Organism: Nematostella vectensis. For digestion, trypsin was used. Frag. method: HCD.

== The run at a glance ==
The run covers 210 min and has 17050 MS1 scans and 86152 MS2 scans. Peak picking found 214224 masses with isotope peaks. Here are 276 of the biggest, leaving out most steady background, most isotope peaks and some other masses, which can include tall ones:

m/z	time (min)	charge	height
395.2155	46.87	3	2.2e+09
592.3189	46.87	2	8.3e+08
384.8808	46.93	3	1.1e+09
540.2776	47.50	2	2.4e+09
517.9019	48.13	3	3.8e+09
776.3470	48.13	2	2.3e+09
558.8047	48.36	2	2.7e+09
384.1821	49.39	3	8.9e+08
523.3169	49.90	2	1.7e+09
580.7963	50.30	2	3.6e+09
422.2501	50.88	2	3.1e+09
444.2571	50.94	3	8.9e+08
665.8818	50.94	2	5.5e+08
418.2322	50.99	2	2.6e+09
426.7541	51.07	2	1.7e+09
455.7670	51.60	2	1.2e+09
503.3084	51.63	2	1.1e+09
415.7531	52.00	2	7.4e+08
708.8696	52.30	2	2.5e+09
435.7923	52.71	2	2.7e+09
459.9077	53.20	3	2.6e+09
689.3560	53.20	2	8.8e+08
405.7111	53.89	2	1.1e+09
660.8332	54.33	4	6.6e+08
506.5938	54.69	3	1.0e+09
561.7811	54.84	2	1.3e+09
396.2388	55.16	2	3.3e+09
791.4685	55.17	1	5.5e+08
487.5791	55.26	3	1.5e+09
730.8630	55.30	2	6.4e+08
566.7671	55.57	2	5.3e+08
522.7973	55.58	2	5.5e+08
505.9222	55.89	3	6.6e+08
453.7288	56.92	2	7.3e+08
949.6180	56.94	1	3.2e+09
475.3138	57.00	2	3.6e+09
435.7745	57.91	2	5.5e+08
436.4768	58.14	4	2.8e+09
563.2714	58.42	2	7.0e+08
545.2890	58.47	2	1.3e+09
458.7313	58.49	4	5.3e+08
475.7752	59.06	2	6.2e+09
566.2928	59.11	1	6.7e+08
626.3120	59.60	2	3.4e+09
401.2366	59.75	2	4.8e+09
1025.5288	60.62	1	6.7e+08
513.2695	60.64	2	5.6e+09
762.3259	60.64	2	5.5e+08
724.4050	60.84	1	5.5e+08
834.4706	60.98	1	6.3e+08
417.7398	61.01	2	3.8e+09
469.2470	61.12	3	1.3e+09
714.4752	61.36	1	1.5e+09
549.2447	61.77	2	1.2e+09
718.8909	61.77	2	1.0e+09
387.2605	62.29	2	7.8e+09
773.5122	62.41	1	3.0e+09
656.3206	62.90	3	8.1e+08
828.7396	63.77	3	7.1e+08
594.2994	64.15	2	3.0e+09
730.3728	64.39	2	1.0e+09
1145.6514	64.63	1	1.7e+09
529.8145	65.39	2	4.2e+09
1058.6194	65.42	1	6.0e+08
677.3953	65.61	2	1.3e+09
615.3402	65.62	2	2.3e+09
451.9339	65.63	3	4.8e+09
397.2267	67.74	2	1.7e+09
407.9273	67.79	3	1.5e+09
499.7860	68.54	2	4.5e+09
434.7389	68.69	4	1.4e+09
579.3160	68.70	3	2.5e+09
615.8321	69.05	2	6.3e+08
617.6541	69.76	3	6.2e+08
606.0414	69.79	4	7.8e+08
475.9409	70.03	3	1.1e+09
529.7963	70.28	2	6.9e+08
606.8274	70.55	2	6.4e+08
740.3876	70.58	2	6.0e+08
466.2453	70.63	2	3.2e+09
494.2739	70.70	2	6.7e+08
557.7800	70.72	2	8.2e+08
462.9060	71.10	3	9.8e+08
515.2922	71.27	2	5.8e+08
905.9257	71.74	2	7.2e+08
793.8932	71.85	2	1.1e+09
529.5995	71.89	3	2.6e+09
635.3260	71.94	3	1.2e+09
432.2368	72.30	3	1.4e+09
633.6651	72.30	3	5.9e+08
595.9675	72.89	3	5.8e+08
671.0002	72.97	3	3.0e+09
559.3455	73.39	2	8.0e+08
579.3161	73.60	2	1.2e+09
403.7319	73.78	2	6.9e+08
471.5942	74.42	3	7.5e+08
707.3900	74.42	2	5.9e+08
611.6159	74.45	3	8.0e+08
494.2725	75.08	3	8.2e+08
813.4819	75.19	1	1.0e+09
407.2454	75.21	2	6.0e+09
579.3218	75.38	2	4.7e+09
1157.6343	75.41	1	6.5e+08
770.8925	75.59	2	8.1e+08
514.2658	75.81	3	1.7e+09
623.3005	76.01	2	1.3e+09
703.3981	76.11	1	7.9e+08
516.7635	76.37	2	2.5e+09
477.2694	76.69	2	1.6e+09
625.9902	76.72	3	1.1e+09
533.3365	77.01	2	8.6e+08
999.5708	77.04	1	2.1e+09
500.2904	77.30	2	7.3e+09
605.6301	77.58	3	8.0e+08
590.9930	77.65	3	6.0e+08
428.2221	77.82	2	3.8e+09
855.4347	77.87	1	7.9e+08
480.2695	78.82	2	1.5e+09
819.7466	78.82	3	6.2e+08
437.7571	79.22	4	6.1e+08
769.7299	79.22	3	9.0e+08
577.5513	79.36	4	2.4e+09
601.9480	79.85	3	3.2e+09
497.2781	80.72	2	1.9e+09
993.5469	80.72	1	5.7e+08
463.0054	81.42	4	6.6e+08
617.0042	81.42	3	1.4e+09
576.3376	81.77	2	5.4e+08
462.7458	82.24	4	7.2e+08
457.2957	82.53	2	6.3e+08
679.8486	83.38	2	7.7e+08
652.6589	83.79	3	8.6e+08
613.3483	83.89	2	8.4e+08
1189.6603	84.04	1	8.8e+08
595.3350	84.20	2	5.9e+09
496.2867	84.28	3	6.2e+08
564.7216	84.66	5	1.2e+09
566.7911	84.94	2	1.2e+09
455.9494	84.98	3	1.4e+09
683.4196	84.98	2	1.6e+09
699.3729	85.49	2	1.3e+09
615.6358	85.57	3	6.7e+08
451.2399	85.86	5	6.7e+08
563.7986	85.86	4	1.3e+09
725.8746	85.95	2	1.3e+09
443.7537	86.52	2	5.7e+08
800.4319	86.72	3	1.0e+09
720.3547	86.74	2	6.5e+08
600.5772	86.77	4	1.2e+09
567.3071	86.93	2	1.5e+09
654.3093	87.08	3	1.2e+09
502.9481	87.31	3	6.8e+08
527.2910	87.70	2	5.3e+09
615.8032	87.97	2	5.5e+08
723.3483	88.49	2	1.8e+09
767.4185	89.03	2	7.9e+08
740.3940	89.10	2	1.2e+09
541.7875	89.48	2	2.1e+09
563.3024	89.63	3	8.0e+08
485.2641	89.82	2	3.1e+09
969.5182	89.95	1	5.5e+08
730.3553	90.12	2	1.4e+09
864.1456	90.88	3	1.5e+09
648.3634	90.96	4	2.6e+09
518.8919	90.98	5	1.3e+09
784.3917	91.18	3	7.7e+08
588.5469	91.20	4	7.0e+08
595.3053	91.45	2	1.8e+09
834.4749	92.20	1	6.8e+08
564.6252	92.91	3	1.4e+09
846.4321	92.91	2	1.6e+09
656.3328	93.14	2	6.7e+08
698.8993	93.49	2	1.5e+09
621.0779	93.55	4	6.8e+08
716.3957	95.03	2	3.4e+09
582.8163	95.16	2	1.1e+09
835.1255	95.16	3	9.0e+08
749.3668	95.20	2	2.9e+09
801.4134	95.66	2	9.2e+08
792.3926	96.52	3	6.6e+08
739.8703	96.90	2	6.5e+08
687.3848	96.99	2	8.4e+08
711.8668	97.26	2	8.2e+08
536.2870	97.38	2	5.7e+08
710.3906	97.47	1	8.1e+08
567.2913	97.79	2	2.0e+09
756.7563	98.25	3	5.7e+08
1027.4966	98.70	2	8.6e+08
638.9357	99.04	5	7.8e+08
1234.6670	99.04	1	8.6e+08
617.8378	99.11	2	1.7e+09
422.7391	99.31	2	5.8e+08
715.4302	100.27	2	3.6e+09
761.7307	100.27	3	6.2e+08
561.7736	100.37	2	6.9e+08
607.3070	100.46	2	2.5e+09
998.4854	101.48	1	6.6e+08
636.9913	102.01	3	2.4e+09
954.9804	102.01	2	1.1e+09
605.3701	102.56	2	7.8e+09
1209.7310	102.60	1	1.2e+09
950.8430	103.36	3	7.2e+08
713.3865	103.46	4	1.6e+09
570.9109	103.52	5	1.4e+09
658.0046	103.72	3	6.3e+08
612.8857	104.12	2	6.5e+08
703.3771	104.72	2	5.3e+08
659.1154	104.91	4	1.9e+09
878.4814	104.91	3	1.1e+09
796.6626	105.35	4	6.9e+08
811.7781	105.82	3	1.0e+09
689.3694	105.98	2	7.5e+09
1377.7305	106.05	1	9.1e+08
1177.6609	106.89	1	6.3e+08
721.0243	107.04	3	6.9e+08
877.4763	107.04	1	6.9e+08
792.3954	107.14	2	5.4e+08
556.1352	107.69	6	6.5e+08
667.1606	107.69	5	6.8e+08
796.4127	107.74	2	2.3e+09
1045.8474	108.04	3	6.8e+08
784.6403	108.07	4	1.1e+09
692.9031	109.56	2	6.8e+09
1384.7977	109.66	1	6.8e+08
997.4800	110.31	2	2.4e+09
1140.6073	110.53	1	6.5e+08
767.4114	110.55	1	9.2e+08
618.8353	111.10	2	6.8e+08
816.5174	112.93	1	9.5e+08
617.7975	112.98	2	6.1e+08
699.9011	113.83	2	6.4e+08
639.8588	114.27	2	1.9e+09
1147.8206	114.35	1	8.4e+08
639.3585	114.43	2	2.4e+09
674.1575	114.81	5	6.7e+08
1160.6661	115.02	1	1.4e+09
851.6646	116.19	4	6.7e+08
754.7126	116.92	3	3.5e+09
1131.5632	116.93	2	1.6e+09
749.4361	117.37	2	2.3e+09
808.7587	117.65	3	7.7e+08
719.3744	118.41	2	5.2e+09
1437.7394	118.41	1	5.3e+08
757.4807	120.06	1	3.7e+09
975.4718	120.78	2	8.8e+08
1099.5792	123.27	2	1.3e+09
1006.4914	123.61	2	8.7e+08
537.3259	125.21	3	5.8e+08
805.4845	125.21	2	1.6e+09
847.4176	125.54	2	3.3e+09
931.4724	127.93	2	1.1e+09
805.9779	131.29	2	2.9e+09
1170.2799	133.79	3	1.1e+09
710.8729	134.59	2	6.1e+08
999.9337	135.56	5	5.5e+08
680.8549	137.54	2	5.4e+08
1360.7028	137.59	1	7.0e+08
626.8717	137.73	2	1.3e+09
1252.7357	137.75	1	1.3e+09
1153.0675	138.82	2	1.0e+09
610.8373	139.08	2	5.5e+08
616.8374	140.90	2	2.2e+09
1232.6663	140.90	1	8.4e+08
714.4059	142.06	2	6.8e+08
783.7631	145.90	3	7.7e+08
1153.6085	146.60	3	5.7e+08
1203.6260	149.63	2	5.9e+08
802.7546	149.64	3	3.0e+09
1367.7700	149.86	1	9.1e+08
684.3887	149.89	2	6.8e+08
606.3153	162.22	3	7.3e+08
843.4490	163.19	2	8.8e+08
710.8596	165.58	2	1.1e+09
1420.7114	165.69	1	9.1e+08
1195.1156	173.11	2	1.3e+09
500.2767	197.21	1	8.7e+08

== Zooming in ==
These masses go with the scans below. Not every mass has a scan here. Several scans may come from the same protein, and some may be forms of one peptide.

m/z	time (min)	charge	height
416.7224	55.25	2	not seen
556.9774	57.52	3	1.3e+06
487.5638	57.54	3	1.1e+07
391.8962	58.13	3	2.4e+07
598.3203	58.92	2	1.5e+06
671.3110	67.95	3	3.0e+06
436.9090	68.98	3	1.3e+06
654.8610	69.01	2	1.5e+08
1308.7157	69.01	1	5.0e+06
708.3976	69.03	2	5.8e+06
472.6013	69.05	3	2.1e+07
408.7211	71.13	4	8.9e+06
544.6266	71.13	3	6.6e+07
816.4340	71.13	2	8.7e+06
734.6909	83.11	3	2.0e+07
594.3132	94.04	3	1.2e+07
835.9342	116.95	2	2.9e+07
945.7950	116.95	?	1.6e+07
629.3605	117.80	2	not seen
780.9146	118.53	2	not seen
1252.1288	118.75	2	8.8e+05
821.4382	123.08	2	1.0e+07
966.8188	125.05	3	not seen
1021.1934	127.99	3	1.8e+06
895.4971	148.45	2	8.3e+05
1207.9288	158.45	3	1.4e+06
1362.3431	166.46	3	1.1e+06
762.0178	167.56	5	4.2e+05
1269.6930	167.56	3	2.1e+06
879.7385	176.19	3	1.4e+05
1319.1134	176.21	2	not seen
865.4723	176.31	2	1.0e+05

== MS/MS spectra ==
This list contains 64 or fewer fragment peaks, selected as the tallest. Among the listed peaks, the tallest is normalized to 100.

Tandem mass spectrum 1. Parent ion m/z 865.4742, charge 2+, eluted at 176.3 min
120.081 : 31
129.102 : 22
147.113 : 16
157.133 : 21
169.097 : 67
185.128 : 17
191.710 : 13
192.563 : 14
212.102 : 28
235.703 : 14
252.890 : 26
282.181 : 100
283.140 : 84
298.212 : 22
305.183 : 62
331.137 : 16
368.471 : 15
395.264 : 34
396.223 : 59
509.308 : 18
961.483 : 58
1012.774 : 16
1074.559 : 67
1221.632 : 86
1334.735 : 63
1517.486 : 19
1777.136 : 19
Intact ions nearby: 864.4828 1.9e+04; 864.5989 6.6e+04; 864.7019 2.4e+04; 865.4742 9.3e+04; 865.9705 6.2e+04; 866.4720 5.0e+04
Fragment assignments: 120.081 [imm F]; 129.102 [y1-H2O+]; 147.113 [y1+]; 157.133 [internal AI-CO]; 169.097 [internal PA]; 185.128 [internal AI]; 212.102 [b2+]; 282.181 [internal PAI]; 283.140 [b3+]; 298.212 [internal AII]; 305.183 [y3+]; 395.264 [internal PAII]; 396.223 [b4+]; 509.308 [b5+]; 961.483 [y9+]; 1074.559 [y10+]; 1221.632 [y11+]; 1334.735 [y12+]
What it could be:
1. (+43.01)-APAIIFIDELDAIGTK, leaning, 70%

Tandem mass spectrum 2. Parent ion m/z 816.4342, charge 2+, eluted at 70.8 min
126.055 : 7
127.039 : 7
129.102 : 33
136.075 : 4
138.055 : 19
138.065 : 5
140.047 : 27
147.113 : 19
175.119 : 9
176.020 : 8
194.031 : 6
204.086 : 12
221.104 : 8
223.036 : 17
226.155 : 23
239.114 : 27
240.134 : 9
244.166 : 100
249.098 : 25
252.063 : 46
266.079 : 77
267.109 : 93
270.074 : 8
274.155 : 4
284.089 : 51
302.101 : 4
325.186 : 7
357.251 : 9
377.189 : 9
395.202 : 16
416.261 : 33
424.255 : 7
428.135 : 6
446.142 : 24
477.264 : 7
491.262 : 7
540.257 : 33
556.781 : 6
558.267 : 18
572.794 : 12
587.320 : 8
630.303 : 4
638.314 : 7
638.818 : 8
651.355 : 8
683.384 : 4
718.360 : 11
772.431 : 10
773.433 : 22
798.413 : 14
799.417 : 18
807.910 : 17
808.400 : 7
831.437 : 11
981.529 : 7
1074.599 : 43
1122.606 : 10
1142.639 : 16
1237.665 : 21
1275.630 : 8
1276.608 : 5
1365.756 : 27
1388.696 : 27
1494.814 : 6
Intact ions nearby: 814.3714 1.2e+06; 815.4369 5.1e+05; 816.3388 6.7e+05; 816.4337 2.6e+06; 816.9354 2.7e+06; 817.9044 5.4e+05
Fragment assignments: 129.102 [y1-H2O+]; 136.075 [imm Y]; 147.113 [y1+]; 226.155 [y2-H2O+]; 239.114 [a2+]; 244.166 [y2+]; 249.098 [b2-H2O+]; 267.109 [b2+]; 325.186 [internal PLN]; 357.251 [y3+]; 395.202 [b3+]; 424.255 [internal PLNV]; 491.262 [b8++]; 540.257 [b4-H2O+]; 558.267 [b4+]; 572.794 [b9++]; 587.320 [internal PLNVY]; 638.314 [b10++]; 638.818 [b10++ iso1]; 651.355 [y5+]; 683.384 [y11++]; 718.360 [internal PLNVYM]; 1074.599 [y9+]; 1237.665 [y10+]; 1275.630 [b10+]; 1365.756 [y11+]; 1388.696 [b11+]; 1494.814 [y12+]
What it could be:
1. HEKYPLNVYMLPK, confident, 99%

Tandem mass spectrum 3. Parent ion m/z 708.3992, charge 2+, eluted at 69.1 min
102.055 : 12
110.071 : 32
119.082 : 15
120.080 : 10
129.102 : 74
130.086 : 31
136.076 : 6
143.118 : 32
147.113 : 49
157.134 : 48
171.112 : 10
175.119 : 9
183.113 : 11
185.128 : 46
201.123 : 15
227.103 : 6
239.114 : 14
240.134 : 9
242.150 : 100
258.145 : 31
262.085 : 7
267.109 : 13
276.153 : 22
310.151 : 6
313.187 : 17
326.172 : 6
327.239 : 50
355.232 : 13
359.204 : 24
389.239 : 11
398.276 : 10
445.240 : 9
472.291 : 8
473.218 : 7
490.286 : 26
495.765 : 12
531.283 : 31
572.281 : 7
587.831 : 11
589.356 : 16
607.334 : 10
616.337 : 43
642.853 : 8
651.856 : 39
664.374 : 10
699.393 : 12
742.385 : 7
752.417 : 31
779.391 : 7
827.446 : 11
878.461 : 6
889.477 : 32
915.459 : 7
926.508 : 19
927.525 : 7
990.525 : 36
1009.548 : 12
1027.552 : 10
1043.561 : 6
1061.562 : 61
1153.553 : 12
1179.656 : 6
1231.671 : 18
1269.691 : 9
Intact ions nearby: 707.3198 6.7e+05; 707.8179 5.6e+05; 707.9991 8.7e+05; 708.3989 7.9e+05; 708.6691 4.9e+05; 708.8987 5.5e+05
Fragment assignments: 102.055 [imm E]; 110.071 [imm H]; 129.102 [y1-H2O+]; 130.086 [y1-NH3+]; 136.076 [imm Y]; 143.118 [internal GI-CO]; 147.113 [y1+]; 157.134 [a2+]; 171.112 [internal GI]; 183.113 [internal VT-H2O]; 185.128 [b2+]; 201.123 [internal VT]; 239.114 [internal TH]; 242.150 [b3+]; 258.145 [y2-H2O+]; 276.153 [y2+]; 310.151 [internal ATH]; 313.187 [internal AGIA]; 327.239 [a4+]; 355.232 [b4+]; 389.239 [y3+]; 445.240 [y7++]; 473.218 [internal ATHY]; 490.286 [y4+]; 495.765 [y8++]; 531.283 [y9++]; 587.831 [y10++]; 589.356 [y5+]; 607.334 [y11-H2O++]; 616.337 [y11++]; 642.853 [y12-H2O++]; 651.856 [y12++]; 664.374 [b7+]; 699.393 [prec-H2O++]; 752.417 [y6+]; 827.446 [b8+]; 889.477 [y7+]; 926.508 [b9+]; 990.525 [y8+]; 1009.548 [b10-H2O+]; 1027.552 [b10+]; 1043.561 [y9-H2O+]; 1061.562 [y9+]; 1231.671 [y11+]; 1269.691 [b12+]
What it could be:
1. LAGIATHYVTLEK, confident, 99%

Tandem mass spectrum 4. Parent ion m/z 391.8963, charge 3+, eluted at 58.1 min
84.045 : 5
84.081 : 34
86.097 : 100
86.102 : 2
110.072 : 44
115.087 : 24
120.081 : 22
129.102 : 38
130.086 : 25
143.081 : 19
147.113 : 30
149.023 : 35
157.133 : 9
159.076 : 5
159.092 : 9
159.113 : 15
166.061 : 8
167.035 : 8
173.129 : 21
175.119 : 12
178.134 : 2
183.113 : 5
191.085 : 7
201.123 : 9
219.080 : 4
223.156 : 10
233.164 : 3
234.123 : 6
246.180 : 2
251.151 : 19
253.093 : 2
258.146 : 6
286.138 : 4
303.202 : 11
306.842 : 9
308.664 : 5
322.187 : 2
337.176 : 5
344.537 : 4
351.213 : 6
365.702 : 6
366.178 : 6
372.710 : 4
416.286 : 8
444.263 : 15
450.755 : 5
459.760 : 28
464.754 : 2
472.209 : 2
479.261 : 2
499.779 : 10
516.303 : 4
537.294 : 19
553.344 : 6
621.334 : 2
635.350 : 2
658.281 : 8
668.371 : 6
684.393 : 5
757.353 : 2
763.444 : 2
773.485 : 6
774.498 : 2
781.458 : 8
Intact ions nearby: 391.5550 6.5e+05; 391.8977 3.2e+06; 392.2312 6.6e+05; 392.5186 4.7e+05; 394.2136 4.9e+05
Fragment assignments: 84.081 [imm K-NH3]; 86.097 [imm L/I]; 110.072 [imm H]; 115.087 [a2+]; 129.102 [y1-H2O+]; 130.086 [y1-NH3+]; 143.081 [b2+]; 147.113 [y1+]; 223.156 [internal LH-CO]; 246.180 [y2+]; 251.151 [internal LH]; 253.093 [internal DH]; 303.202 [y3+]; 306.842 [y8+++]; 322.187 [internal ALH]; 344.537 [y9+++]; 366.178 [internal HLD]; 416.286 [y4+]; 450.755 [y8-H2O++]; 459.760 [y8++]; 464.754 [b9++]; 479.261 [internal LHLD]; 516.303 [y9++]; 553.344 [y5+]; 621.334 [b6+]; 668.371 [y6+]; 763.444 [y7-H2O+]; 781.458 [y7+]
What it could be:
1. AALHLDHLGVK, confident, 99%

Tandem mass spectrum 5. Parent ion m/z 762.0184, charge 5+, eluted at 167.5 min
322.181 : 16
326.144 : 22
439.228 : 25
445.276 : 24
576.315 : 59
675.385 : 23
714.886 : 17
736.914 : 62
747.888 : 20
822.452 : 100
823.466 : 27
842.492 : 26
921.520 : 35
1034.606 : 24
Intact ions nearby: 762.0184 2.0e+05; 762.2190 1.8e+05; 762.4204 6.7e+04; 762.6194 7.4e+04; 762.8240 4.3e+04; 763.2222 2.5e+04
Fragment assignments: 326.144 [internal PNGG]; 439.228 [internal PNGGI]; 445.276 [y4+]; 576.315 [y5+]; 675.385 [y6+]; 736.914 [y14++]; 822.452 [y7+]; 921.520 [y8+]; 1034.606 [y9+]
What it could be:
1. LVSMPFQQVLHVITSQDAQPLPNGGIIVFVMGQLK isolated at M+1, tentative, 55%

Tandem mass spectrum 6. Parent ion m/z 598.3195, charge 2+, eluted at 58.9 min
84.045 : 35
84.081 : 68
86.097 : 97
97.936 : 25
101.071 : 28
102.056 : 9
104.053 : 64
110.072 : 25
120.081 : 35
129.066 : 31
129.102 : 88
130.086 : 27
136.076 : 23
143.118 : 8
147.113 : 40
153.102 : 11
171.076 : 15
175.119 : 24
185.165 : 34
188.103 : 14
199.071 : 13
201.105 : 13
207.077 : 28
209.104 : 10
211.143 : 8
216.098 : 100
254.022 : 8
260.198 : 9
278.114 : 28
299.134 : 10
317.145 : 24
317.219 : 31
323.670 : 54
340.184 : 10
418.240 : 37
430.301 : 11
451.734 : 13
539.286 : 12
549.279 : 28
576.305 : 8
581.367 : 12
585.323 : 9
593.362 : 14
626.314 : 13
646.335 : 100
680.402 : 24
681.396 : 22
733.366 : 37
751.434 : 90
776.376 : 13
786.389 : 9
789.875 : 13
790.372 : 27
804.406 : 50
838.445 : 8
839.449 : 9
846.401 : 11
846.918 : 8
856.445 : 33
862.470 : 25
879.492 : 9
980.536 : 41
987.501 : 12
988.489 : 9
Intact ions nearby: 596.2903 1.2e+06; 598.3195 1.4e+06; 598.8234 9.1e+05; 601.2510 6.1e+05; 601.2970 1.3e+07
Fragment assignments: 84.045 [imm Q-NH3]; 84.081 [imm K-NH3]; 86.097 [imm L/I]; 101.071 [imm Q]; 129.102 [y1-H2O+]; 130.086 [y1-NH3+]; 136.076 [imm Y]; 147.113 [y1+]; 188.103 [a2+]; 199.071 [b2-NH3+]; 216.098 [b2+]; 260.198 [y2+]; 299.134 [b3-H2O+]; 317.145 [b3+]; 317.219 [y3+]; 430.301 [y4+]; 539.286 [y10-NH3++]; 593.362 [y5+]; 680.402 [y6+]; 751.434 [y7+]; 862.470 [y8-NH3+]; 879.492 [y8+]; 980.536 [y9+]
What it could be:
1. TNTQASYLGIK, confident, 99%

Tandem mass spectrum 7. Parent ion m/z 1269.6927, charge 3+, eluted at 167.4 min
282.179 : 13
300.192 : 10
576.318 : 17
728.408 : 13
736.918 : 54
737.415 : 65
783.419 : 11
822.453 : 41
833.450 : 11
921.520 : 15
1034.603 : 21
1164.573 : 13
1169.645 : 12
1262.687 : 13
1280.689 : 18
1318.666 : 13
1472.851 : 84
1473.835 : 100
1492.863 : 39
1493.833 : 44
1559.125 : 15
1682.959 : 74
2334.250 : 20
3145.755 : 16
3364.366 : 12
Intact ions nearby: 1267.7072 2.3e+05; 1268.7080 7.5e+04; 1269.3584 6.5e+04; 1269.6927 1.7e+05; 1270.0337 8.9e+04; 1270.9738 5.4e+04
Fragment assignments: 282.179 [b3-H2O+]; 300.192 [b3+]; 576.318 [y5+]; 728.408 [y14-NH3++]; 736.918 [y14++]; 737.415 [y14++ iso1]; 822.453 [y7+]; 921.520 [y8+]; 1034.603 [y9+]; 1262.687 [b11-H2O+]; 1280.689 [b11+]; 1472.851 [y14+]; 1492.863 [b13+]; 1682.959 [y16+]
What it could be:
1. LVSMPFQQVLHVITSQDAQPLPNGGIIVFVMGQLK isolated at M+2, fairly confident, 85%

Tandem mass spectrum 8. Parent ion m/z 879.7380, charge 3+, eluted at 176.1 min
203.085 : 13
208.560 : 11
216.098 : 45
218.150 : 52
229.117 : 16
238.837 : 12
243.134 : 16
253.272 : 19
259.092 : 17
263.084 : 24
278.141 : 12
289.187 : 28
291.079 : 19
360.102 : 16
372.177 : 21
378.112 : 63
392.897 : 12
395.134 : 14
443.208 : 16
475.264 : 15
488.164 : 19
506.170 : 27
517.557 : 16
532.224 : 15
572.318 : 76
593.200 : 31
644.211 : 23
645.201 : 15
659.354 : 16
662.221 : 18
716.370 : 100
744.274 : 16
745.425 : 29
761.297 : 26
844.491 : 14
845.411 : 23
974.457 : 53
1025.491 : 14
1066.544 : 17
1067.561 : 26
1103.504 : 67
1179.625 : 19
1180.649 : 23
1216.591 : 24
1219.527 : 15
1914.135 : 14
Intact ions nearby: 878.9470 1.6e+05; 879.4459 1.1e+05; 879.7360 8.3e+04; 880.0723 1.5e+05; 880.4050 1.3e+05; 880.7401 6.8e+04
Fragment assignments: 216.098 [internal SQ]; 218.150 [y2+]; 229.117 [internal VE]; 243.134 [internal EI]; 259.092 [internal EE]; 263.084 [a2+]; 289.187 [y3+]; 291.079 [b2+]; 360.102 [b3-H2O+]; 372.177 [internal EEI]; 378.112 [b3+]; 475.264 [y4+]; 488.164 [b4-H2O+]; 506.170 [b4+]; 572.318 [y5+]; 593.200 [b5+]; 659.354 [y6+]; 662.221 [b6-H2O+]; 716.370 [y7+]; 761.297 [b7-H2O+]; 845.411 [y8+]; 974.457 [y9+]; 1103.504 [y10+]; 1216.591 [y11+]
What it could be:
1. C(+39.99)FSQSSVEEIISALEEEGSPWAAK, leaning, 75%

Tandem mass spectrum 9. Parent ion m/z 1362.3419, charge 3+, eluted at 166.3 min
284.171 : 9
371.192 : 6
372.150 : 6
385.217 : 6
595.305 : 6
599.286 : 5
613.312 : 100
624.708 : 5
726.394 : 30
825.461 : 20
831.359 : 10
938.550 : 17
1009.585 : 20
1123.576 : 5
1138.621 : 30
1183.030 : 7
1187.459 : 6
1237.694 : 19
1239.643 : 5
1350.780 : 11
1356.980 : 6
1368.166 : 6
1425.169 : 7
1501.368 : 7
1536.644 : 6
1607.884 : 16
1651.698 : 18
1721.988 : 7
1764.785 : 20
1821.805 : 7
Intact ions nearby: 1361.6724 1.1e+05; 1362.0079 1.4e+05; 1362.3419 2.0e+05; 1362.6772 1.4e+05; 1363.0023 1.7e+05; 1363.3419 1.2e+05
Fragment assignments: 284.171 [y2+]; 371.192 [internal IQE]; 372.150 [internal DQQ]; 385.217 [y3+]; 595.305 [y5-H2O+]; 613.312 [y5+]; 726.394 [y6+]; 825.461 [y7+]; 831.359 [b7+]; 938.550 [y8+]; 1009.585 [y9+]; 1138.621 [y10+]; 1237.694 [y11+]; 1350.780 [y12+]; 1536.644 [b13+]; 1607.884 [y14+]; 1651.698 [b14+]; 1764.785 [b15+]; 1821.805 [b16+]
What it could be:
1. AMEVDERPTEQYSDIGGLDQQIQELVEAIVLPMTHK isolated at M+2, fairly confident, 85%

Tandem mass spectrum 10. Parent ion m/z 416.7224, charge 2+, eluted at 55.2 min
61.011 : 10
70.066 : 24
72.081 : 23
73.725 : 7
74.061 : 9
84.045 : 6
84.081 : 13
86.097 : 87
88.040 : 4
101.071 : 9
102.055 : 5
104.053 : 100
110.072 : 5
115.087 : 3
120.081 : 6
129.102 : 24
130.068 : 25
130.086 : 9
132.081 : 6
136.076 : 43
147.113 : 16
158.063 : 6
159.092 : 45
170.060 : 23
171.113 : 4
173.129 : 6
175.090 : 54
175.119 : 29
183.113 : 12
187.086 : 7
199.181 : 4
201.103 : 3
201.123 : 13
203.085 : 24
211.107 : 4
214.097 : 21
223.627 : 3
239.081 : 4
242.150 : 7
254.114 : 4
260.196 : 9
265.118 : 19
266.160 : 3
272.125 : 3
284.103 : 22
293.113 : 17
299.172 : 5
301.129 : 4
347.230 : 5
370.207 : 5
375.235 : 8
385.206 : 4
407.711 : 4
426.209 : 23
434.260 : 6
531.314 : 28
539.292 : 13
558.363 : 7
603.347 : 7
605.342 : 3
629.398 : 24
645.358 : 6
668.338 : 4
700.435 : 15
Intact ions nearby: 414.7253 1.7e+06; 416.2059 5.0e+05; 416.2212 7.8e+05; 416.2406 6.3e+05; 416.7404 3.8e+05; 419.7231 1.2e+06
Fragment assignments: 70.066 [imm P]; 84.081 [imm K-NH3]; 86.097 [imm L/I]; 129.102 [y1-H2O+]; 130.086 [y1-NH3+]; 147.113 [y1+]; 159.092 [imm W]; 254.114 [internal PSS-H2O]; 260.196 [y2+]; 266.160 [y5++]; 272.125 [internal PSS]; 284.103 [b2-NH3+]; 301.129 [b2+]; 347.230 [y3+]; 385.206 [internal PSSL]; 407.711 [prec-NH3++]; 434.260 [y4+]; 531.314 [y5+]; 645.358 [y6+]
What it could be:
1. WNPSSLK isolated at M+1, fairly confident, 95%

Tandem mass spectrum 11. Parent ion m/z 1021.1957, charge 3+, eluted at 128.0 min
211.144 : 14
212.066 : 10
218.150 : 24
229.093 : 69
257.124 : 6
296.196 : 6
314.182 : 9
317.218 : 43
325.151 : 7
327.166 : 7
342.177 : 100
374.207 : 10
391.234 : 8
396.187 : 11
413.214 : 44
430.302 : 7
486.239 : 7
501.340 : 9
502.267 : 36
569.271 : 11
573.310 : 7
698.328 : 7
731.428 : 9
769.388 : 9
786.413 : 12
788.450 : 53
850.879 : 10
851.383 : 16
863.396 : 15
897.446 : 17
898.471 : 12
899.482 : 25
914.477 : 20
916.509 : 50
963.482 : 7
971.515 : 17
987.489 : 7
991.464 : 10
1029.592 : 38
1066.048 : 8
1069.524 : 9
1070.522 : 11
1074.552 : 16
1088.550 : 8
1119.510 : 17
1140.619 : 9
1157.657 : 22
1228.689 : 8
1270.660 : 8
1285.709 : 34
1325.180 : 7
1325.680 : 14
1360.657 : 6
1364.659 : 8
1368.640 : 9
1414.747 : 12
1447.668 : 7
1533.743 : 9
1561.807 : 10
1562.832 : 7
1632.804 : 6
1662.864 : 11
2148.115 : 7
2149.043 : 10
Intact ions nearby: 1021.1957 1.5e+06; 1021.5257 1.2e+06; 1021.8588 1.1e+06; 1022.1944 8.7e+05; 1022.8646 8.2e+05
Fragment assignments: 211.144 [internal PL]; 212.066 [b2-NH3+]; 218.150 [y2+]; 229.093 [b2+]; 257.124 [internal GAQ]; 314.182 [a3+]; 317.218 [y3+]; 325.151 [b3-NH3+]; 342.177 [b3+]; 374.207 [internal PLY]; 396.187 [b4-NH3+]; 413.214 [b4+]; 430.302 [y4+]; 486.239 [internal PGSML]; 501.340 [y5+]; 502.267 [internal PLYQ]; 731.428 [y7+]; 769.388 [b7-NH3+]; 786.413 [b7+]; 788.450 [y8+]; 897.446 [b8-NH3+]; 899.482 [y9-NH3+]; 914.477 [b8+]; 916.509 [y9+]; 1029.592 [y10+]; 1066.048 [y21-NH3++]; 1074.552 [y21++]; 1140.619 [y11-NH3+]; 1157.657 [y11+]; 1228.689 [y12+]; 1285.709 [y13+]; 1325.180 [y25++]; 1325.680 [y25++ iso1]; 1414.747 [y14+]; 1561.807 [y15+]; 1662.864 [y16+]; 2148.115 [y21+]
What it could be:
1. NNLAPLYQPGSMLTFEGAQIQGTEAIVAK, confident, 99%

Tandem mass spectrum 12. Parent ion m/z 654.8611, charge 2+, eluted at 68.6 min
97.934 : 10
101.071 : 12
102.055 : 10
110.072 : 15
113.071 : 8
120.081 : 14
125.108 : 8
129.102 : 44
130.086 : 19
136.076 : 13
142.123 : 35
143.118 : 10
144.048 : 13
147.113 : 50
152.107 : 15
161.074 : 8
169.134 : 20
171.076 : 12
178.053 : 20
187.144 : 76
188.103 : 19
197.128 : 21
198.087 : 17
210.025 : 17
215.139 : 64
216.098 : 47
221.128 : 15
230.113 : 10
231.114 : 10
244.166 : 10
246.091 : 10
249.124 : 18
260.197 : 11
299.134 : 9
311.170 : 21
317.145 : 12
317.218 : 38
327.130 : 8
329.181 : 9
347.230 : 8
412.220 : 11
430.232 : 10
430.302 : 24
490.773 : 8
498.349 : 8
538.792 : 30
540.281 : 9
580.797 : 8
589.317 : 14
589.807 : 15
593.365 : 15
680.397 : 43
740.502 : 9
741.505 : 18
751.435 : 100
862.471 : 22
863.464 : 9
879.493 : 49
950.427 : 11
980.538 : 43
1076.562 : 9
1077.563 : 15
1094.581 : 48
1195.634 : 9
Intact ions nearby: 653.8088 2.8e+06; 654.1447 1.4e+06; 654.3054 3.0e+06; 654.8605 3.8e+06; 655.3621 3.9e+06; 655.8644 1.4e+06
Against scan 6, the neutral mass is about 113.08 Da heavier. Recurring here: scan 6's y2+, y3+, y4+, y5+, y6+, y7+, y8+ and y9+. Shifted by that mass: that scan's b2+ to 329.181 (b3+ here), b3+ to 430.232 (b4+ here).
Fragment assignments: 101.071 [imm Q]; 129.102 [y1-H2O+]; 130.086 [y1-NH3+]; 136.076 [imm Y]; 147.113 [y1+]; 187.144 [a2+]; 188.103 [internal TN-CO]; 197.128 [b2-H2O+]; 198.087 [internal TN-H2O]; 215.139 [b2+]; 216.098 [internal TN]; 230.113 [internal TQ]; 260.197 [y2+]; 299.134 [internal TNT-H2O]; 311.170 [b3-H2O+]; 317.145 [internal TNT]; 317.218 [y3+]; 329.181 [b3+]; 412.220 [b4-H2O+]; 430.232 [b4+]; 430.302 [y4+]; 490.773 [y9++]; 538.792 [y10-H2O++]; 540.281 [b5-H2O+]; 589.317 [y11-H2O++]; 589.807 [y11-NH3++]; 593.365 [y5+]; 680.397 [y6+]; 751.435 [y7+]; 862.471 [y8-NH3+]; 879.493 [y8+]; 980.538 [y9+]; 1077.563 [y10-NH3+]; 1094.581 [y10+]; 1195.634 [y11+]
What it could be:
1. LTNTQASYLGIK, confident, 99%

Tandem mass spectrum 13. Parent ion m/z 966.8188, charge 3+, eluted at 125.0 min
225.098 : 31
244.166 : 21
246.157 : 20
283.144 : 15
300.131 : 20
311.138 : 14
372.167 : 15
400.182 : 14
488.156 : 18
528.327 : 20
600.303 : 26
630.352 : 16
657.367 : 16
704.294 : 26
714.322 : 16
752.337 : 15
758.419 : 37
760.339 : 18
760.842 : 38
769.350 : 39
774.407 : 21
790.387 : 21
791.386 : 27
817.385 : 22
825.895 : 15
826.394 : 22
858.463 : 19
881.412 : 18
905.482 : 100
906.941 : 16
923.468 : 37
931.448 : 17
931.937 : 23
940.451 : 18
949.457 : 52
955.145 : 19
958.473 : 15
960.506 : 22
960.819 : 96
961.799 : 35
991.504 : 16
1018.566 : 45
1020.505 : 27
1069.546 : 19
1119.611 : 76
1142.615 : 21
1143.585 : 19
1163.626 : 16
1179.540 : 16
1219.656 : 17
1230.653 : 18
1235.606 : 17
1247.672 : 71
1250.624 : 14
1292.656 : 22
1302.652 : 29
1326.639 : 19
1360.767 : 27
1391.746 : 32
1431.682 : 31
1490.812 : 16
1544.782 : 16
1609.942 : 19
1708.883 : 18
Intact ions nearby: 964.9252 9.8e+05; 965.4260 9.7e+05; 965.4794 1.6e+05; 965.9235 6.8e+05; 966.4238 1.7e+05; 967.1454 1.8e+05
Fragment assignments: none
What it could be: unidentified

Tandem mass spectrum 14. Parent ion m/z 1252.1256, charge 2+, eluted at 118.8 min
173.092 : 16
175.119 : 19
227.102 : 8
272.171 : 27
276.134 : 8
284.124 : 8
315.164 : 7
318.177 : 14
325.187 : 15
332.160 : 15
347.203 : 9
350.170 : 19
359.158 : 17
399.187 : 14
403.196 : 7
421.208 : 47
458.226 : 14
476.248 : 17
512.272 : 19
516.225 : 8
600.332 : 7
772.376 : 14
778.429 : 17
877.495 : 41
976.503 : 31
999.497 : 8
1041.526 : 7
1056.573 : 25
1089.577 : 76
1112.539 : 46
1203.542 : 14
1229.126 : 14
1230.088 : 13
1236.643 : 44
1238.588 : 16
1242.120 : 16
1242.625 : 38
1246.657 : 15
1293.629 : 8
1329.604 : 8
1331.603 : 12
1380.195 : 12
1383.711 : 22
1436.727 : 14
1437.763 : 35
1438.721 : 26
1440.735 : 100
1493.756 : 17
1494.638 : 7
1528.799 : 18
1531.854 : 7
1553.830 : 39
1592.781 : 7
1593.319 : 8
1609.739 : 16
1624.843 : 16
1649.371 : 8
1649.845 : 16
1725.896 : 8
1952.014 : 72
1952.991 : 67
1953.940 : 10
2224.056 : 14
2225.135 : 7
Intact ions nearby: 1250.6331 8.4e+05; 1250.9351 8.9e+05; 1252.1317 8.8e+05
Fragment assignments: 173.092 [internal TA]; 175.119 [y1+]; 227.102 [internal PE]; 272.171 [y2+]; 332.160 [b3-H2O+]; 350.170 [b3+]; 399.187 [internal PETA]; 403.196 [b4-H2O+]; 421.208 [b4+]; 512.272 [internal PETAI]; 778.429 [y8+]; 877.495 [y9+]; 976.503 [y19++]; 1089.577 [y11+]; 1236.643 [y12+]; 1383.711 [y13+]; 1440.735 [y14+]; 1553.830 [y15+]; 1624.843 [y16+]; 1725.896 [y17+]; 1952.014 [y19+]
What it could be:
1. TTFAMPETAIGFFPDVGGAHALPR, confident, 99%

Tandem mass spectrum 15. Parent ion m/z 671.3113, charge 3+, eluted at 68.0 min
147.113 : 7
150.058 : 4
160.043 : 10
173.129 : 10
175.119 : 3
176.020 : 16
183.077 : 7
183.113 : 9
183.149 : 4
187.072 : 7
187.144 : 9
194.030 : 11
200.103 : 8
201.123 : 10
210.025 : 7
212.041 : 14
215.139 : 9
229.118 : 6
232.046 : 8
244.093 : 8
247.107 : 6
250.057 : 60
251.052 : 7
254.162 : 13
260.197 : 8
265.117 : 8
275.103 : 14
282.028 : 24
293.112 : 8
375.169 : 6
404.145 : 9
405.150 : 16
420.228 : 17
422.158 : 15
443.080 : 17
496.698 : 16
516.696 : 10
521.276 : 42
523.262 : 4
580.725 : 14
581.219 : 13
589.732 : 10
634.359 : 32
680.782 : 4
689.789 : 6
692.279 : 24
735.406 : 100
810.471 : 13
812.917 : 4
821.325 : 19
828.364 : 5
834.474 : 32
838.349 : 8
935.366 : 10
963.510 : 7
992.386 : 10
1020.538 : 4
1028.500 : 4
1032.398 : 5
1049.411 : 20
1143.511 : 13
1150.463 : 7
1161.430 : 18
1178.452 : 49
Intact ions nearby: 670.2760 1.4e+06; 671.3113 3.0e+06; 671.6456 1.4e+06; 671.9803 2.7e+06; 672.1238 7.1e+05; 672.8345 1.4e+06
Fragment assignments: 147.113 [y1+]; 173.129 [internal VT-CO]; 183.113 [internal VT-H2O]; 187.072 [internal GE]; 187.144 [internal TL-CO]; 201.123 [internal VT]; 215.139 [internal TL]; 229.118 [internal EV]; 244.093 [internal EN]; 254.162 [b2+]; 260.197 [y2+]; 375.169 [internal LTC(+57.02)]; 420.228 [y3+]; 496.698 [b8++]; 516.696 [b9-NH3++]; 521.276 [y4+]; 580.725 [b10-H2O++]; 581.219 [b10-NH3++]; 589.732 [b10++]; 634.359 [y5+]; 680.782 [b12-H2O++]; 689.789 [b12++]; 692.279 [b5+]; 735.406 [y6+]; 821.325 [b6+]; 834.474 [y7+]; 935.366 [b7+]; 963.510 [y8+]; 992.386 [b8+]; 1020.538 [y9+]; 1049.411 [b9+]; 1150.463 [a10+]; 1161.430 [b10-NH3+]; 1178.452 [b10+]
What it could be:
1. RPC(+57.02)YDENGGEVTLTC(+57.02)LK, confident, 99%

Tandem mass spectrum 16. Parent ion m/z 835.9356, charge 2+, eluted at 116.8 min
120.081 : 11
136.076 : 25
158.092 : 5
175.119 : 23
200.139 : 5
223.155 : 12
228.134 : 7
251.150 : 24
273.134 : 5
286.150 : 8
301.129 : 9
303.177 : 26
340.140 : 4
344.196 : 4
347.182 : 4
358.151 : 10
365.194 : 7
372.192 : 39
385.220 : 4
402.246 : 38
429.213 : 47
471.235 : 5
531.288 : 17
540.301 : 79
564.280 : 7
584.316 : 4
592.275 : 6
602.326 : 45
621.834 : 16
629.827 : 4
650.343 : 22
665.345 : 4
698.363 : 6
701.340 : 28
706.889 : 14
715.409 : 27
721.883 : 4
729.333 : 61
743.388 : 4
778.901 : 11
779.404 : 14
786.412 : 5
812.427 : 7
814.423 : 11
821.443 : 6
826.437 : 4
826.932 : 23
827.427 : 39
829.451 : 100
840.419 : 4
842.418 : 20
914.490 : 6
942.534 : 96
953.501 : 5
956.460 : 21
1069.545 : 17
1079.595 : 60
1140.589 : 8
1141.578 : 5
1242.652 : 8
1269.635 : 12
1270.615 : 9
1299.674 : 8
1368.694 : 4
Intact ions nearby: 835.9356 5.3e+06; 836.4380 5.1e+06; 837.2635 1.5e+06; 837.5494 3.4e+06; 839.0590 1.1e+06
Fragment assignments: none
What it could be: no reliable match

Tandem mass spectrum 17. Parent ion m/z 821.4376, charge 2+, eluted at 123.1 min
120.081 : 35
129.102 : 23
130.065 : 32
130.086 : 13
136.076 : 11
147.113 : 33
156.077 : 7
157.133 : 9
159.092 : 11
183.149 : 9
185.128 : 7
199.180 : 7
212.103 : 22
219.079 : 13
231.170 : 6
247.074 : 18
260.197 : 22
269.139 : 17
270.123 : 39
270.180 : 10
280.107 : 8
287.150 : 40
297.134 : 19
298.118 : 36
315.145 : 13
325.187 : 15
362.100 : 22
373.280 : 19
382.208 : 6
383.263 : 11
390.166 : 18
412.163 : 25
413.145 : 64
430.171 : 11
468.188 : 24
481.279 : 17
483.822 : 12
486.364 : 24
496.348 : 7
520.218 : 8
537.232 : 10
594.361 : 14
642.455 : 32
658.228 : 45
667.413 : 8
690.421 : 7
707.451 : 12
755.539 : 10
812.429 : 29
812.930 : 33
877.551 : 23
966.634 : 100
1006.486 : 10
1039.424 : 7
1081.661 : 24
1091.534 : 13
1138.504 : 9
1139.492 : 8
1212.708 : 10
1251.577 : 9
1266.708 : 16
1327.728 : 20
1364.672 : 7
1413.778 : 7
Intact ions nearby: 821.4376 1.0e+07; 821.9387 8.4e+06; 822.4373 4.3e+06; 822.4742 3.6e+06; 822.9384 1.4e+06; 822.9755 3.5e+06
Fragment assignments: 129.102 [y1-H2O+]; 130.086 [y1-NH3+]; 147.113 [y1+]; 159.092 [imm W]; 212.103 [internal PN]; 219.079 [internal DM-CO]; 247.074 [internal DM]; 260.197 [y2+]; 270.180 [internal IGV]; 287.150 [a2+]; 297.134 [b2-H2O+]; 298.118 [b2-NH3+]; 315.145 [b2+]; 325.187 [internal PNI]; 362.100 [internal DMD]; 373.280 [y3+]; 382.208 [internal PNIG]; 383.263 [internal IGVI]; 412.163 [b3-H2O+]; 413.145 [b3-NH3+]; 430.171 [b3+]; 481.279 [internal PNIGV]; 483.822 [y9++]; 486.364 [y4+]; 594.361 [internal PNIGVI]; 642.455 [y6+]; 658.228 [b5-H2O+]; 755.539 [y7+]; 812.429 [prec-H2O++]; 812.930 [prec-NH3++]; 966.634 [y9+]; 1039.424 [b9-H2O+]; 1081.661 [y10+]; 1138.504 [b10-H2O+]; 1212.708 [y11+]; 1251.577 [b11-H2O+]; 1327.728 [y12+]; 1364.672 [b12-H2O+]
What it could be:
1. QWDMDPNIGVILIK, confident, 99%

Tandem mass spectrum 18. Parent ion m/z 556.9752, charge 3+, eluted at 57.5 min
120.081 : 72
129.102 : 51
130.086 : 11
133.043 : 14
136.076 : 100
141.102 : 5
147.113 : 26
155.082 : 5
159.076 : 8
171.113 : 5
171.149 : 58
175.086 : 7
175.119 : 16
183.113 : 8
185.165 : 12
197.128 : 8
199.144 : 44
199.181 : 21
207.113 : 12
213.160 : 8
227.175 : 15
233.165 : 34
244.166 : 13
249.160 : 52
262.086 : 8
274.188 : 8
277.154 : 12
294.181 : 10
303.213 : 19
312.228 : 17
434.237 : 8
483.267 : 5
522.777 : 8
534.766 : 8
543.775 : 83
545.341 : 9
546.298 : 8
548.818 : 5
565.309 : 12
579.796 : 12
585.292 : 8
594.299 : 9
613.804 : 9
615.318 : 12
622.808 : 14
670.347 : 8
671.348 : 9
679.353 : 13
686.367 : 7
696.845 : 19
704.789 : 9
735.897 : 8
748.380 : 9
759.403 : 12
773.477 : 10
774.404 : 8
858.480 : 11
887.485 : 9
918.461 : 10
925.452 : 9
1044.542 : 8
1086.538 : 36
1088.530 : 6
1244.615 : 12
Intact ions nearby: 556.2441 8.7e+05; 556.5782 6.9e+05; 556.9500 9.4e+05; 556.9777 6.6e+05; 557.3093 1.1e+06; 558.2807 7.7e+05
Fragment assignments: 129.102 [y1-H2O+]; 130.086 [y1-NH3+]; 147.113 [y1+]; 171.149 [a2+]; 199.144 [b2+]; 312.228 [b3+]; 534.766 [y11-H2O++]; 543.775 [y11++]; 545.341 [y6+]; 585.292 [y12-H2O++]; 594.299 [y12++]; 613.804 [y13-H2O++]; 622.808 [y13++]; 670.347 [y14-H2O++]; 679.353 [y14++]; 735.897 [y15++]; 918.461 [y9+]; 1086.538 [y11+]; 1244.615 [y13+]
What it could be:
1. VVILGTPAEEDGGGKVK, confident, 99%

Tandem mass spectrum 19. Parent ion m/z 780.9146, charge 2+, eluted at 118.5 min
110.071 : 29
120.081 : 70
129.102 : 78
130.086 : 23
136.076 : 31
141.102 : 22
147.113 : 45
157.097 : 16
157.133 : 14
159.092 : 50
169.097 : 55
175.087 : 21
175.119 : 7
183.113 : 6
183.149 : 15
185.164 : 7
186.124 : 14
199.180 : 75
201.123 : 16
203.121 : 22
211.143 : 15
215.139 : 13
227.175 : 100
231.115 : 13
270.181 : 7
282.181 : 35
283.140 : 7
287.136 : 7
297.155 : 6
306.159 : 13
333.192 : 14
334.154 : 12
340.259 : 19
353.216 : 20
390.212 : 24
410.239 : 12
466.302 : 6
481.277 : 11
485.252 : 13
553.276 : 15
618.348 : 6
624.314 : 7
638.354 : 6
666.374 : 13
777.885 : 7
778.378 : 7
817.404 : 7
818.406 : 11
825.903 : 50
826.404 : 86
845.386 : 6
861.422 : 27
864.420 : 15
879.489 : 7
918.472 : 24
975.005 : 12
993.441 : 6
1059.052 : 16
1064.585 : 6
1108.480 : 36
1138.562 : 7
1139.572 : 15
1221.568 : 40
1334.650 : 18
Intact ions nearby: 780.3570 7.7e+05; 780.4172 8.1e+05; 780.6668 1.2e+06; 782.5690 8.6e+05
Fragment assignments: 129.102 [y1-H2O+]; 130.086 [y1-NH3+]; 147.113 [y1+]; 199.180 [a2+]; 227.175 [b2+]; 340.259 [b3+]; 618.348 [y5+]; 864.420 [y7+]; 1108.480 [y9+]; 1221.568 [y10+]; 1334.650 [y11+]
What it could be:
1. ILILDEMDQLETK, confident, 99%

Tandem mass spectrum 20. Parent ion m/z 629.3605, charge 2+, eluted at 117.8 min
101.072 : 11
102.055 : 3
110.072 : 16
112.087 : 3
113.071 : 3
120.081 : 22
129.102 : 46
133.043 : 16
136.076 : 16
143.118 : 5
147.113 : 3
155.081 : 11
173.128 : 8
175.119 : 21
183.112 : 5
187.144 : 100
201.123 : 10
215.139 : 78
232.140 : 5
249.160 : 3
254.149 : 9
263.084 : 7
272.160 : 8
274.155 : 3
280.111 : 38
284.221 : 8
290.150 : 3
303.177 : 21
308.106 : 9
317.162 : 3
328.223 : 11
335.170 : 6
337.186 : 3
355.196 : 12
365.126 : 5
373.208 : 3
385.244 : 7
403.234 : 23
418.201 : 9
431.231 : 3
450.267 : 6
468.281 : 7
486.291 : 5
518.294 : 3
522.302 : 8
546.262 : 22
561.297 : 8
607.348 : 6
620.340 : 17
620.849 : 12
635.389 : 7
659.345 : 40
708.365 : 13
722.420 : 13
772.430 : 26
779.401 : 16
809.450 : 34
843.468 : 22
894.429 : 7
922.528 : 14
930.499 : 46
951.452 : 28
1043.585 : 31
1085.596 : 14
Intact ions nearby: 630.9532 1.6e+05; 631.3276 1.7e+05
Fragment assignments: 101.072 [imm Q]; 112.087 [imm R-NH3]; 173.128 [internal LS-CO]; 175.119 [y1+]; 183.112 [internal LS-H2O]; 187.144 [a2+]; 201.123 [internal LS]; 215.139 [b2+]; 232.140 [y2+]; 254.149 [internal LSA-H2O]; 272.160 [internal LSA]; 303.177 [y3+]; 328.223 [b3+]; 385.244 [internal LLSA]; 418.201 [y4+]; 468.281 [b5-H2O+]; 486.291 [b5+]; 546.262 [y5+]; 620.849 [prec-NH3++]; 659.345 [y6+]; 772.430 [y7+]; 843.468 [y8+]; 930.499 [y9+]; 1043.585 [y10+]
What it could be:
1. TLLSAILQDAGR, confident, 99%

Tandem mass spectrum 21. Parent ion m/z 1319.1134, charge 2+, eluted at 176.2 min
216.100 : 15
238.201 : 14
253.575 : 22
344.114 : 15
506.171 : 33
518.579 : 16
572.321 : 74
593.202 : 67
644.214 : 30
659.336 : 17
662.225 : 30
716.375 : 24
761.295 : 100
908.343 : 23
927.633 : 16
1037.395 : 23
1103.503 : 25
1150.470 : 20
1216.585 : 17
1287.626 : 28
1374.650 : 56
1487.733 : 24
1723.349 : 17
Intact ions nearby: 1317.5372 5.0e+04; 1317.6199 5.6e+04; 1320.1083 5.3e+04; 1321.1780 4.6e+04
Fragment assignments: 506.171 [b4+]; 572.321 [y5+]; 593.202 [b5+]; 662.225 [b6-H2O+]; 716.375 [y7+]; 761.295 [b7-H2O+]; 908.343 [b8+]; 1037.395 [b9+]; 1103.503 [y10+]; 1150.470 [b10+]; 1216.585 [y11+]; 1287.626 [y12+]; 1374.650 [y13+]; 1487.733 [y14+]
What it could be:
1. C(+57.02)FSQ(-17.03)SSVEEIISALEEEGSPWAAK, tentative, 40%

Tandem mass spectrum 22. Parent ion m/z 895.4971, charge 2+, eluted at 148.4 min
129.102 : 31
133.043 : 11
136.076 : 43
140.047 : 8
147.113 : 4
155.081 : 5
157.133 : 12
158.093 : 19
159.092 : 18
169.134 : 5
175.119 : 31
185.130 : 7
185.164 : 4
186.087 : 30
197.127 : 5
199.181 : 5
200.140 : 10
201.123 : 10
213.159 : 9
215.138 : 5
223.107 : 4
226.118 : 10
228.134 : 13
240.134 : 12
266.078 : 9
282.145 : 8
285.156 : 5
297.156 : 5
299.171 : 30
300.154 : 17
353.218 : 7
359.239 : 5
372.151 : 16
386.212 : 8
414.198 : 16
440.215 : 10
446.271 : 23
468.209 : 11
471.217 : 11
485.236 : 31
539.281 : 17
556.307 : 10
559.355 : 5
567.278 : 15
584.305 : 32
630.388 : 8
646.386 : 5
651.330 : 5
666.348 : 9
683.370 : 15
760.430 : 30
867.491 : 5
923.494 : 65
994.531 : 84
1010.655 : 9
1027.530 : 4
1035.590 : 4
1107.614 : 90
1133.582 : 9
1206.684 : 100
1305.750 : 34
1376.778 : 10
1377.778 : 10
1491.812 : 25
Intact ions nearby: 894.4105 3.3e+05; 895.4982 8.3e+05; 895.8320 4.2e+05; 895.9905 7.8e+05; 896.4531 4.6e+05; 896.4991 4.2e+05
Fragment assignments: 136.076 [imm Y]; 157.133 [internal AL-CO]; 158.093 [a2+]; 175.119 [y1+]; 185.130 [internal AL]; 185.164 [internal VL-CO]; 186.087 [b2+]; 201.123 [internal SI]; 213.159 [internal VL]; 282.145 [b3-NH3+]; 299.171 [b3+]; 300.154 [internal ALD]; 359.239 [y3+]; 414.198 [b4+]; 446.271 [y4+]; 468.209 [b5-NH3+]; 485.236 [b5+]; 556.307 [a6+]; 559.355 [y5+]; 567.278 [b6-NH3+]; 584.305 [b6+]; 646.386 [y6+]; 666.348 [b7-NH3+]; 683.370 [b7+]; 760.430 [y7+]; 867.491 [b9+]; 923.494 [y8+]; 994.531 [y9+]; 1107.614 [y10+]; 1206.684 [y11+]; 1305.750 [y12+]; 1376.778 [y13+]; 1377.778 [y13+ iso1]; 1491.812 [y14+]
What it could be:
1. NALDAVVLAYNSISALR, confident, 99%

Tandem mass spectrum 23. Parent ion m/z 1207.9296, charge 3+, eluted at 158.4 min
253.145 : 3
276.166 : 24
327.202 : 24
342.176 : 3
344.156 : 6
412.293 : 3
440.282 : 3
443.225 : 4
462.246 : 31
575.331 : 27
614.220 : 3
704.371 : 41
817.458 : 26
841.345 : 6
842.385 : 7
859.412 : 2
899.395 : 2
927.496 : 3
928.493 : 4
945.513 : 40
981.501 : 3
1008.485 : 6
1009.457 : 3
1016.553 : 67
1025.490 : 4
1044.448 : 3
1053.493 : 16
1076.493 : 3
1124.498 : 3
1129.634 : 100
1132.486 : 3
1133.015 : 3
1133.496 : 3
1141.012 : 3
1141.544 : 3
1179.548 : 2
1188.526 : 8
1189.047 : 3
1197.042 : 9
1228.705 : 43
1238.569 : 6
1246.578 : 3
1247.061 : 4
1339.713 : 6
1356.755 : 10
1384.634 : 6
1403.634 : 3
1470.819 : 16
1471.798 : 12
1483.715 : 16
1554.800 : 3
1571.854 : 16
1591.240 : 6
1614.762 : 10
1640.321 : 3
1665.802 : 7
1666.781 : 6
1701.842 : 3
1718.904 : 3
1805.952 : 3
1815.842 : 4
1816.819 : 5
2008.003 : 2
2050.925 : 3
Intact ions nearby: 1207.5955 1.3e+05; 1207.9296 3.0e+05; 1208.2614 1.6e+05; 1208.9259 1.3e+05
Fragment assignments: 276.166 [y2+]; 327.202 [b3+]; 342.176 [internal NQV]; 344.156 [internal TNQ]; 412.293 [a4+]; 440.282 [b4+]; 443.225 [internal TNQV]; 462.246 [y3+]; 575.331 [y4+]; 704.371 [y5+]; 817.458 [y6+]; 842.385 [b8-NH3+]; 859.412 [b8+]; 927.496 [y7-H2O+]; 928.493 [y7-NH3+]; 945.513 [y7+]; 1016.553 [y8+]; 1053.493 [b10+]; 1124.498 [b21-NH3++]; 1129.634 [y9+]; 1133.015 [b21++]; 1188.526 [b22-NH3++]; 1197.042 [b22++]; 1228.705 [y10+]; 1246.578 [b23++]; 1356.755 [y11+]; 1384.634 [b13+]; 1470.819 [y12+]; 1483.715 [b14+]; 1571.854 [y13+]; 1591.240 [y28++]; 1614.762 [b15+]; 1718.904 [y14+]; 1805.952 [y15+]; 1815.842 [b17+]
What it could be:
1. LVNLGC(+57.02)AMGHPSFVMSNSFTNQVLAQIELWTR isolated at M+1, fairly confident, 85%

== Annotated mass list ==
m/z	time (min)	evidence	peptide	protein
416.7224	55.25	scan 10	WNPSSLK isolated at M+1	3-hydroxyisobutyryl-CoA hydrolase, mitochondrial (A7RHZ5)
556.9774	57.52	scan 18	VVILGTPAEEDGGGKVK	Peptidase M20 domain-containing protein 2 (A7RMG7)
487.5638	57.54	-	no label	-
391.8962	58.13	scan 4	AALHLDHLGVK	Adenosylhomocysteinase (A7RME1)
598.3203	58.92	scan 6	TNTQASYLGIK	Adenosylhomocysteinase (A7RME1)
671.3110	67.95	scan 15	RPC(+57.02)YDENGGEVTLTC(+57.02)LK	Rhodanese domain-containing protein (A7SQG4)
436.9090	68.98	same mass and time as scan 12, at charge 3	LTNTQASYLGIK	Adenosylhomocysteinase (A7RME1)
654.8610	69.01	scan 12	LTNTQASYLGIK	Adenosylhomocysteinase (A7RME1)
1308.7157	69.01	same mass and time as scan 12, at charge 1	LTNTQASYLGIK	Adenosylhomocysteinase (A7RME1)
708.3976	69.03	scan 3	LAGIATHYVTLEK	3-hydroxyisobutyryl-CoA hydrolase, mitochondrial (A7RHZ5)
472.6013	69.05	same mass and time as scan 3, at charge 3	LAGIATHYVTLEK	3-hydroxyisobutyryl-CoA hydrolase, mitochondrial (A7RHZ5)
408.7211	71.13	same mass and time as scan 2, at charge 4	HEKYPLNVYMLPK	Adenosylhomocysteinase (A7RME1)
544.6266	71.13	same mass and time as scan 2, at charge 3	HEKYPLNVYMLPK	Adenosylhomocysteinase (A7RME1)
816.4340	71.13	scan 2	HEKYPLNVYMLPK	Adenosylhomocysteinase (A7RME1)
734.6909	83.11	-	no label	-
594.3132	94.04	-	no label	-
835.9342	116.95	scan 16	no label	-
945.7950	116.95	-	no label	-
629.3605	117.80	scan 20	TLLSAILQDAGR	Cell division control protein 6 homolog (A7RGA8)
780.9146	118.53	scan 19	ILILDEMDQLETK	Cell division control protein 6 homolog (A7RGA8)
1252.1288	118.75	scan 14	TTFAMPETAIGFFPDVGGAHALPR	3-hydroxyisobutyryl-CoA hydrolase, mitochondrial (A7RHZ5)
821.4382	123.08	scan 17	QWDMDPNIGVILIK	3-hydroxyisobutyryl-CoA hydrolase, mitochondrial (A7RHZ5)
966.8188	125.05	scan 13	no label	-
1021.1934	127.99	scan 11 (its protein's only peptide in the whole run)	NNLAPLYQPGSMLTFEGAQIQGTEAIVAK	Nuclear transport factor 2 (A7SAM4) (rests on one peptide)
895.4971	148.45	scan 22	NALDAVVLAYNSISALR	Peptidase M20 domain-containing protein 2 (A7RMG7)
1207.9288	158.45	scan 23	LVNLGC(+57.02)AMGHPSFVMSNSFTNQVLAQIELWTR isolated at M+1	Adenosylhomocysteinase (A7RME1)
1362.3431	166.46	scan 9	AMEVDERPTEQYSDIGGLDQQIQELVEAIVLPMTHK isolated at M+2	AAA+ ATPase domain-containing protein (A7SFP4)
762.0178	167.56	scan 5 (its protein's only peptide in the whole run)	LVSMPFQQVLHVITSQDAQPLPNGGIIVFVMGQLK isolated at M+1 (uncertain)	Nuclear transport factor 2 (A7SAM4), if the peptide is right (rests on one peptide)
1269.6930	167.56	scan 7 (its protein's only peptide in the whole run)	LVSMPFQQVLHVITSQDAQPLPNGGIIVFVMGQLK isolated at M+2	Nuclear transport factor 2 (A7SAM4) (rests on one peptide)
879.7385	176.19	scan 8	C(+39.99)FSQSSVEEIISALEEEGSPWAAK (uncertain)	3-hydroxyisobutyryl-CoA hydrolase, mitochondrial (A7RHZ5), if the peptide is right
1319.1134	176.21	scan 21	C(+57.02)FSQ(-17.03)SSVEEIISALEEEGSPWAAK (only a guess)	3-hydroxyisobutyryl-CoA hydrolase, mitochondrial (A7RHZ5), if the peptide is right
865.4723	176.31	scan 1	(+43.01)-APAIIFIDELDAIGTK (uncertain)	AAA+ ATPase domain-containing protein (A7SFP4), if the peptide is right

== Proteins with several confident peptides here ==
- Scans 2, 4, 6, 12 and 23: 5 peptides of Adenosylhomocysteinase (NEMVEDRAFT_v1g234207, A7RME1). These scans cover residues 346-390, 397-407 and 411-422 of its 434 residues.
- Scans 3, 10, 14 and 17: 4 peptides of 3-hydroxyisobutyryl-CoA hydrolase, mitochondrial (NEMVEDRAFT_v1g158887, A7RHZ5). These scans cover residues 74-87, 163-186, 209-221 and 357-363 of its 384 residues. Scans 8 and 21 may belong here too.
- Scans 7 and 11: 2 peptides of Nuclear transport factor 2 (NEMVEDRAFT_v1g111102, A7SAM4). These scans cover residues 25-88 of its 125 residues. Scan 5 may belong here too.
- Scans 18 and 22: 2 peptides of Peptidase M20 domain-containing protein 2 (NEMVEDRAFT_v1g239366, A7RMG7). These scans cover residues 125-141 and 195-211 of its 397 residues.
- Scans 19 and 20: 2 peptides of Cell division control protein 6 homolog (NEMVEDRAFT_v1g80906, A7RGA8). These scans cover residues 124-136 and 400-411 of its 411 residues.